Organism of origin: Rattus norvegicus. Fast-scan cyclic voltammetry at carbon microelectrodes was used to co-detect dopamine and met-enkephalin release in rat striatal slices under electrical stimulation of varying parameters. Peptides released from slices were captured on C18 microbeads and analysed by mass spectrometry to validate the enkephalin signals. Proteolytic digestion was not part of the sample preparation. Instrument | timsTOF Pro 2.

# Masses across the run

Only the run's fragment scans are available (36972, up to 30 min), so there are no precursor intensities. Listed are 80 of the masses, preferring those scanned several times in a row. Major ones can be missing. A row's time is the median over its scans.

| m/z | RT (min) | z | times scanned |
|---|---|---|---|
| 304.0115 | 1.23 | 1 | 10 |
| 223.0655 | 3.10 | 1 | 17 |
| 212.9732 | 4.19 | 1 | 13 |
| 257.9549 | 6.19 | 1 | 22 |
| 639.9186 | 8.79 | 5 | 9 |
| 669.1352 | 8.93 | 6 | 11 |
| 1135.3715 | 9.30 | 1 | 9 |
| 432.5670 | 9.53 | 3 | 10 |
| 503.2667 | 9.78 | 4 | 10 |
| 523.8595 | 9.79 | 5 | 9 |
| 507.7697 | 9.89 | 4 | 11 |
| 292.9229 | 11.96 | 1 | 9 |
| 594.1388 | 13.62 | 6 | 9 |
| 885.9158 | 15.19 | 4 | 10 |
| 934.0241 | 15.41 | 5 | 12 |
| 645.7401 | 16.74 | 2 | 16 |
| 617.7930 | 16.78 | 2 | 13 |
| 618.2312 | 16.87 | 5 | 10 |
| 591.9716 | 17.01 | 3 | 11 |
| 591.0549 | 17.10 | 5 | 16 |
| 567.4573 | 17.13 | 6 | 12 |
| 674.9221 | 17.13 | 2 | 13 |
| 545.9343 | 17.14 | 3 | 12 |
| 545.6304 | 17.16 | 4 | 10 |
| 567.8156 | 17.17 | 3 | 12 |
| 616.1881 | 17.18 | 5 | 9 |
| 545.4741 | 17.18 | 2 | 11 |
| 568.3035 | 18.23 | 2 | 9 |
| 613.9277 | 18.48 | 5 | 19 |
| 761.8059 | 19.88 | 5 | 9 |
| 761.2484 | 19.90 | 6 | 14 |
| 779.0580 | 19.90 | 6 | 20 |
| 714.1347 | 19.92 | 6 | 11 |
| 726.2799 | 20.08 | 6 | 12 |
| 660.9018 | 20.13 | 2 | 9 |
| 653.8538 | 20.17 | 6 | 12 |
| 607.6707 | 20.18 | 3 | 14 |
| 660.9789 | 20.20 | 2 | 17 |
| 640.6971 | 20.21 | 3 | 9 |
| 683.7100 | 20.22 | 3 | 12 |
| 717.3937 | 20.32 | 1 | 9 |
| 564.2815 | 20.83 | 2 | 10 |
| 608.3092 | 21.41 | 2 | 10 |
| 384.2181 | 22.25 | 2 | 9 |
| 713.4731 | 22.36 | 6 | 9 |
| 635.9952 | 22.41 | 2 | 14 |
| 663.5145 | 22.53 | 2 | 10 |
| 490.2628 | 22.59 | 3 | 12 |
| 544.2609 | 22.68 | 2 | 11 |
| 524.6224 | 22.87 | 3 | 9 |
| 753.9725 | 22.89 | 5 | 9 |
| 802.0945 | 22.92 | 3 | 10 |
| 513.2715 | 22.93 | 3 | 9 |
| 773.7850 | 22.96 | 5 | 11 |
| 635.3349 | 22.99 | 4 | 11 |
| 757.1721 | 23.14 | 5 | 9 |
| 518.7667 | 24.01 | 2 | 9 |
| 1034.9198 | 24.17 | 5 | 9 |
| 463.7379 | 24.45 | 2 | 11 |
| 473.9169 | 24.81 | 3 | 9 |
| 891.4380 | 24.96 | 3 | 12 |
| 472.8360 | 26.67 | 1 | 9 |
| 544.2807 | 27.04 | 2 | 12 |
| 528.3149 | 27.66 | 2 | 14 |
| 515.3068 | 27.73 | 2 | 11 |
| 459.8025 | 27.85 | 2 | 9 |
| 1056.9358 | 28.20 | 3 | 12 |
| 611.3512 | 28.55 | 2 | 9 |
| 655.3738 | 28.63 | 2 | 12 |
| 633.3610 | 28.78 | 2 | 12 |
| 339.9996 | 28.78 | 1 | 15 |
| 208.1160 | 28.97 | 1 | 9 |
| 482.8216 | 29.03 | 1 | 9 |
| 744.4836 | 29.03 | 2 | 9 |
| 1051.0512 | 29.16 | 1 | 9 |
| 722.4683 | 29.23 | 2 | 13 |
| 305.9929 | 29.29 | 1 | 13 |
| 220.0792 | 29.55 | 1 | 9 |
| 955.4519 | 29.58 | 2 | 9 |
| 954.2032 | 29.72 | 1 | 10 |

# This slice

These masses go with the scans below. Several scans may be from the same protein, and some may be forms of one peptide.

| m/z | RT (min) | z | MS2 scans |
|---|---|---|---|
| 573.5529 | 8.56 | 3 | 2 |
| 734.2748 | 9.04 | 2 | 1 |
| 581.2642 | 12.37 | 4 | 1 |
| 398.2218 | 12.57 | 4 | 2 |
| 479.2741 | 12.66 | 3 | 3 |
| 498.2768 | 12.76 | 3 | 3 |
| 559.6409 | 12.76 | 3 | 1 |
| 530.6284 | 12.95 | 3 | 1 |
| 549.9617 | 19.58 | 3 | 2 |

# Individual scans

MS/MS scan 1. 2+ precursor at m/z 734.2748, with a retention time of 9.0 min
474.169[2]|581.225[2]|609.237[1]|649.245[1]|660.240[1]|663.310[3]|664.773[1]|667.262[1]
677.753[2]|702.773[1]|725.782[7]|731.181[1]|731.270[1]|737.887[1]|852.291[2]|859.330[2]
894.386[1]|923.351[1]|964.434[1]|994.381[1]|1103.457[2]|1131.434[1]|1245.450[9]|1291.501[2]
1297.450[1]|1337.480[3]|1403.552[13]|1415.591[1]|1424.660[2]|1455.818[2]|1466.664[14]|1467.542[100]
Annotated peaks:
| m/z | ion |
|---|---|
| 474.169 | y4 |
| 731.270 | y7 |
| 859.330 | y8 |
| 1297.450 | y12 |
| 649.245 | y12++ |
| 677.753 | y13++ |
| 609.237 | b6 |
| 852.291 | b8 |
| 923.351 | b9 |
| 994.381 | b10 |
| 1131.434 | b11 |
| 1245.450 | b12 |
| 1337.480 | y13-NH3 |
| 581.225 | a6 |
| 725.782 | p-NH3++ |
| 1467.542 | p |
Peptide call: [Acetyl]-AGEGDHQDAAHNM[Oxidation]G
Chance of being right: 99%
Source protein: Protein cereblon (Crbn, Q56AP7)

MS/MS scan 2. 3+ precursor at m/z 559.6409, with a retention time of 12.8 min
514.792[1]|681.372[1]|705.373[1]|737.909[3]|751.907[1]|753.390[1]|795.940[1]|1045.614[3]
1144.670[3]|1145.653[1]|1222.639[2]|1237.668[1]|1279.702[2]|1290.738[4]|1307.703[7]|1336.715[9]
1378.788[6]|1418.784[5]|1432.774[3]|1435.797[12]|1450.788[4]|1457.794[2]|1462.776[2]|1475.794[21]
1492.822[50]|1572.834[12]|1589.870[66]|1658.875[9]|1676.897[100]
Annotated peaks:
| m/z | ion |
|---|---|
| 1045.614 | y9 |
| 1144.670 | y10 |
| 1378.788 | y12 |
| 1435.797 | y13 |
| 1492.822 | y14 |
| 1589.870 | y15 |
| 751.907 | b15++ |
| 514.792 | y9-NH3++ |
| 1290.738 | y11-NH3 |
| 681.372 | y12-NH3++ |
| 1418.784 | y13-NH3 |
| 1475.794 | y14-NH3 |
| 737.909 | y14-H2O++ |
| 1572.834 | y15-NH3 |
| 1676.897 | p |
Peptide call: SPGGAYVTRSSAVRLR
Chance of being right: 99%
Source protein: Vimentin (Vim, P31000)

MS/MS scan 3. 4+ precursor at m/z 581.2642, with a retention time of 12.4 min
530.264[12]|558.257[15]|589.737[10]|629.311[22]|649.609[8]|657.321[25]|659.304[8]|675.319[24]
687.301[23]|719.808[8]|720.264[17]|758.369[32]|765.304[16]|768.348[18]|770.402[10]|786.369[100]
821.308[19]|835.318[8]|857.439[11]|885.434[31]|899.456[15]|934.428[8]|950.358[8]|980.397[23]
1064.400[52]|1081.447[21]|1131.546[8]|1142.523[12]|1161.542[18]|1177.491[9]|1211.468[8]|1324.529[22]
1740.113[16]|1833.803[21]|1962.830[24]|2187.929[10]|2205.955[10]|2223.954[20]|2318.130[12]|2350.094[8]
Annotated peaks:
| m/z | ion |
|---|---|
| 765.304 | y6 |
| 980.397 | y8 |
| 1081.447 | y9 |
| 1324.529 | y11 |
| 786.369 | b7 |
| 885.434 | b8 |
| 2205.955 | y19-NH3 |
| 768.348 | b7-H2O |
| 758.369 | a7 |
| 857.439 | a8 |
Peptide call: VETRDGQVINETSQHHDDLE
Chance of being right: 90%
Source protein: Vimentin (Vim, P31000)

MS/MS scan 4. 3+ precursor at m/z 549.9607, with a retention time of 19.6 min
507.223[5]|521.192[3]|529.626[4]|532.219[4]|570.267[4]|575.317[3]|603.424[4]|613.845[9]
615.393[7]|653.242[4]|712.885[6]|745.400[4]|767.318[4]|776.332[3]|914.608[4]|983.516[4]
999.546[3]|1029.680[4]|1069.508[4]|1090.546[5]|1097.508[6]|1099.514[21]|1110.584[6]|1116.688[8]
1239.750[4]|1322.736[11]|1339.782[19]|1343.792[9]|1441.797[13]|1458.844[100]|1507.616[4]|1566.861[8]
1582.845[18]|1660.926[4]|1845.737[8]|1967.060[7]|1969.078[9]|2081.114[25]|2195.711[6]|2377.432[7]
Annotated peaks:
| m/z | ion |
|---|---|
| 914.608 | y8 |
| 1029.680 | y9 |
| 1116.688 | y10 |
| 615.393 | y11++ |
| 1343.792 | y12 |
| 1458.844 | y13 |
| 532.219 | b4 |
| 1441.797 | y13-NH3 |
| 1110.584 | b10-CH4SO |
Peptide call: [Acetyl]-M[Oxidation]DNLSDALKKLKIT
Chance of being right: 90%
Source protein: Rap1 GTPase-GDP dissociation stimulator 1 (Rap1gds1, A0A0G2K1D2)

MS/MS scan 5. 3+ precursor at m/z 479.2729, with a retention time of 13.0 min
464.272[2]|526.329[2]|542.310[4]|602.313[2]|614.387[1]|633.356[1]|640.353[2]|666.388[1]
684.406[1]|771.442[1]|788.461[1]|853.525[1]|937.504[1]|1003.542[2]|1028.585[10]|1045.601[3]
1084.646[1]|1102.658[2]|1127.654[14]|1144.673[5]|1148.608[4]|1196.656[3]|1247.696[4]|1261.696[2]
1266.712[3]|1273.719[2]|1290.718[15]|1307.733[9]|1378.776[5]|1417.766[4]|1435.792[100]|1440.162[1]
Relative to scan 2, this peptide measures about 241.10 Da lighter. Shared peaks include scan 2's y9, y10 and y12.
Annotated peaks:
| m/z | ion |
|---|---|
| 614.387 | y5 |
| 788.461 | y7 |
| 1045.601 | y9 |
| 1144.673 | y10 |
| 1307.733 | y11 |
| 1378.776 | y12 |
| 1148.608 | b11 |
| 1261.696 | b12 |
| 526.329 | y4-NH3 |
| 684.406 | y6-NH3 |
| 771.442 | y7-NH3 |
| 464.272 | y8-NH3++ |
| 1028.585 | y9-NH3 |
| 1127.654 | y10-NH3 |
| 1290.718 | y11-NH3 |
| 1435.792 | p |
Peptide call: GAYVTRSSAVRLR
Chance of being right: 99%
Source protein: Vimentin (Vim, P31000)

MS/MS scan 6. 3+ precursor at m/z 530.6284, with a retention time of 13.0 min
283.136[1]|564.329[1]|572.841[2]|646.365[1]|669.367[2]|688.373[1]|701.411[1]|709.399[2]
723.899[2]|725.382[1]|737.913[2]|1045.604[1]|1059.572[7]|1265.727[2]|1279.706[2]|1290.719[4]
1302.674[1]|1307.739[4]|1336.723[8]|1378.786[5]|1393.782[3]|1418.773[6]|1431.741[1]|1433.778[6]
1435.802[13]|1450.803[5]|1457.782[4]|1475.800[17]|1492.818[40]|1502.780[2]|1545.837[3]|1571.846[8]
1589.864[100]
Relative to scan 2, the neutral mass is about 87.04 Da lighter. Recurring here: scan 2's y9, y12, y13 and y14.
Annotated peaks:
| m/z | ion |
|---|---|
| 1045.604 | y9 |
| 572.841 | y10++ |
| 1307.739 | y11 |
| 1378.786 | y12 |
| 1435.802 | y13 |
| 1492.818 | y14 |
| 283.136 | b4 |
| 1302.674 | b13 |
| 564.329 | y10-NH3++ |
| 1290.719 | y11-NH3 |
| 1418.773 | y13-NH3 |
| 709.399 | y13-H2O++ |
| 1475.800 | y14-NH3 |
| 737.913 | y14-H2O++ |
| 1589.864 | p |
Peptide call: PGGAYVTRSSAVRLR
Chance of being right: 99%
Source protein: Vimentin (Vim, P31000)

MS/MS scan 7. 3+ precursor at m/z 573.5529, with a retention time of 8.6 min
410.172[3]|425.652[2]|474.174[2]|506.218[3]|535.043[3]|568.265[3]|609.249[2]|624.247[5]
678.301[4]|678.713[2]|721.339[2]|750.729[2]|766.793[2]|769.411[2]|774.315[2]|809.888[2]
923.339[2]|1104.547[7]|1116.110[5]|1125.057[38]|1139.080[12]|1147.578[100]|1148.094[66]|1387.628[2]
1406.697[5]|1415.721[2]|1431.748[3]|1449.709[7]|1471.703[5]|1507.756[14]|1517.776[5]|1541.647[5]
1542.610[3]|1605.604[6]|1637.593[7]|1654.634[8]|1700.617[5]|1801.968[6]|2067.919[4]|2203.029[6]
Annotated peaks:
| m/z | ion |
|---|---|
| 474.174 | y4 |
| 624.247 | y11++ |
| 1605.604 | y15 |
| 923.339 | b9 |
| 410.172 | y4-CH4SO |
Peptide call: [Acetyl]-AGEGDHQDAAHNM[Oxidation]GNH
Chance of being right: 85%
Source protein: Protein cereblon (Crbn, Q56AP7)

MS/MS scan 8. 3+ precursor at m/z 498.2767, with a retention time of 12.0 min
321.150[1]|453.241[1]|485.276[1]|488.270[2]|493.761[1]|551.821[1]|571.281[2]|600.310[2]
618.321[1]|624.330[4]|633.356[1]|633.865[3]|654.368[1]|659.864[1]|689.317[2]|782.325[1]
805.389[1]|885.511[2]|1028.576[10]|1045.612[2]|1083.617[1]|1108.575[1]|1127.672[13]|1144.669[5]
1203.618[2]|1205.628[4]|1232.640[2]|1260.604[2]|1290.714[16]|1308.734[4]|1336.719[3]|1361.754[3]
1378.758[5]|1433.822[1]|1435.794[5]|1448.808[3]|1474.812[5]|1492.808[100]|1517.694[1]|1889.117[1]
Relative to scan 5, the neutral mass is about 57.01 Da heavier. Shared peaks include that scan's y9, y10 and y12. Moved by the same mass: scan 5's b11 to 1205.628 (b12 here).
Annotated peaks:
| m/z | ion |
|---|---|
| 1045.612 | y9 |
| 1144.669 | y10 |
| 654.368 | y11++ |
| 1378.758 | y12 |
| 1435.794 | y13 |
| 1205.628 | b12 |
| 659.864 | b13++ |
| 1028.576 | y9-NH3 |
| 1127.672 | y10-NH3 |
| 1290.714 | y11-NH3 |
| 1361.754 | y12-NH3 |
| 1492.808 | p |
Peptide call: GGAYVTRSSAVRLR
Chance of being right: 99%
Source protein: Vimentin (Vim, P31000)

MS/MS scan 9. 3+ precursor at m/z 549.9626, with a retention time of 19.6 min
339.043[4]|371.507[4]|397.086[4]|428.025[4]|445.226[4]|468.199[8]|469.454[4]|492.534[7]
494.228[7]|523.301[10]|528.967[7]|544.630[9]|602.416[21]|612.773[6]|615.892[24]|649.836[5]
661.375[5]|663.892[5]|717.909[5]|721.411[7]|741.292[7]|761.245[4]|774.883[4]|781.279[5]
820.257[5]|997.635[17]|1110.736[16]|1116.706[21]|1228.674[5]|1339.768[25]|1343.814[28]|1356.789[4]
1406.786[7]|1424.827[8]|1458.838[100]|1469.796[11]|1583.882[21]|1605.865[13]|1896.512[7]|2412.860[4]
Annotated peaks:
| m/z | ion |
|---|---|
| 649.836 | y13++ |
| 774.883 | y15++ |
| 663.892 | b13++ |
| 721.411 | b14++ |
Peptide call: VHLQPLGRASGPLDTS
Chance of being right: 80%

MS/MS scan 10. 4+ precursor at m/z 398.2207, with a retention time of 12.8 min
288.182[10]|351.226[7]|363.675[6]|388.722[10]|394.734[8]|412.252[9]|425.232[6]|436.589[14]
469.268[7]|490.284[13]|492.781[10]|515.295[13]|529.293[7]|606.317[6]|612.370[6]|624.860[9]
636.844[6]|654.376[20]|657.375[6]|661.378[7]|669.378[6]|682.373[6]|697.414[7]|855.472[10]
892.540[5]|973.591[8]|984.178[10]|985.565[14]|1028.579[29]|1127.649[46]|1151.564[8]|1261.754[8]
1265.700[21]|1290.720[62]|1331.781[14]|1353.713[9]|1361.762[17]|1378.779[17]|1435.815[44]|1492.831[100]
The same neutral mass as scan 6, at another charge and at about the same time. Recurring here: that scan's y12, y13 and y14.
Annotated peaks:
| m/z | ion |
|---|---|
| 351.226 | y6++ |
| 394.734 | y7++ |
| 654.376 | y11++ |
| 436.589 | y11+++ |
| 1378.779 | y12 |
| 1435.815 | y13 |
| 1492.831 | y14 |
| 1028.579 | y9-NH3 |
| 1127.649 | y10-NH3 |
| 1290.720 | y11-NH3 |
| 1361.762 | y12-NH3 |
Peptide call: PGGAYVTRSSAVRLR
Chance of being right: 90%
Source protein: Vimentin (Vim, P31000)

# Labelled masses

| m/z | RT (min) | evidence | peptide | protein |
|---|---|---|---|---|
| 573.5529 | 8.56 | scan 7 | [Acetyl]-AGEGDHQDAAHNM[Oxidation]GNH | Crbn |
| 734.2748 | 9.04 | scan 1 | [Acetyl]-AGEGDHQDAAHNM[Oxidation]G | Crbn |
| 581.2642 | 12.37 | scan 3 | VETRDGQVINETSQHHDDLE | Vim |
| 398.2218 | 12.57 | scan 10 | PGGAYVTRSSAVRLR | Vim |
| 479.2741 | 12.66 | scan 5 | GAYVTRSSAVRLR | Vim |
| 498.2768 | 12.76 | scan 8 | GGAYVTRSSAVRLR | Vim |
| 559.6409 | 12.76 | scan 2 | SPGGAYVTRSSAVRLR | Vim |
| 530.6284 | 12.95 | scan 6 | PGGAYVTRSSAVRLR | Vim |
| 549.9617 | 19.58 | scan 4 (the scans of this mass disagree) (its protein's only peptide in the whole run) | [Acetyl]-M[Oxidation]DNLSDALKKLKIT | Rap1gds1 (rests on one peptide) |

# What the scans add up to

- Scans 1 and 7: 2 peptides of Protein cereblon (Crbn, Q56AP7). These scans cover residues 2-17 of its 445 residues.
- Scans 2, 3, 5, 6, 8 and 10: 5 peptides of Vimentin (Vim, P31000). These scans cover residues 56-71 and 447-466 of its 466 residues.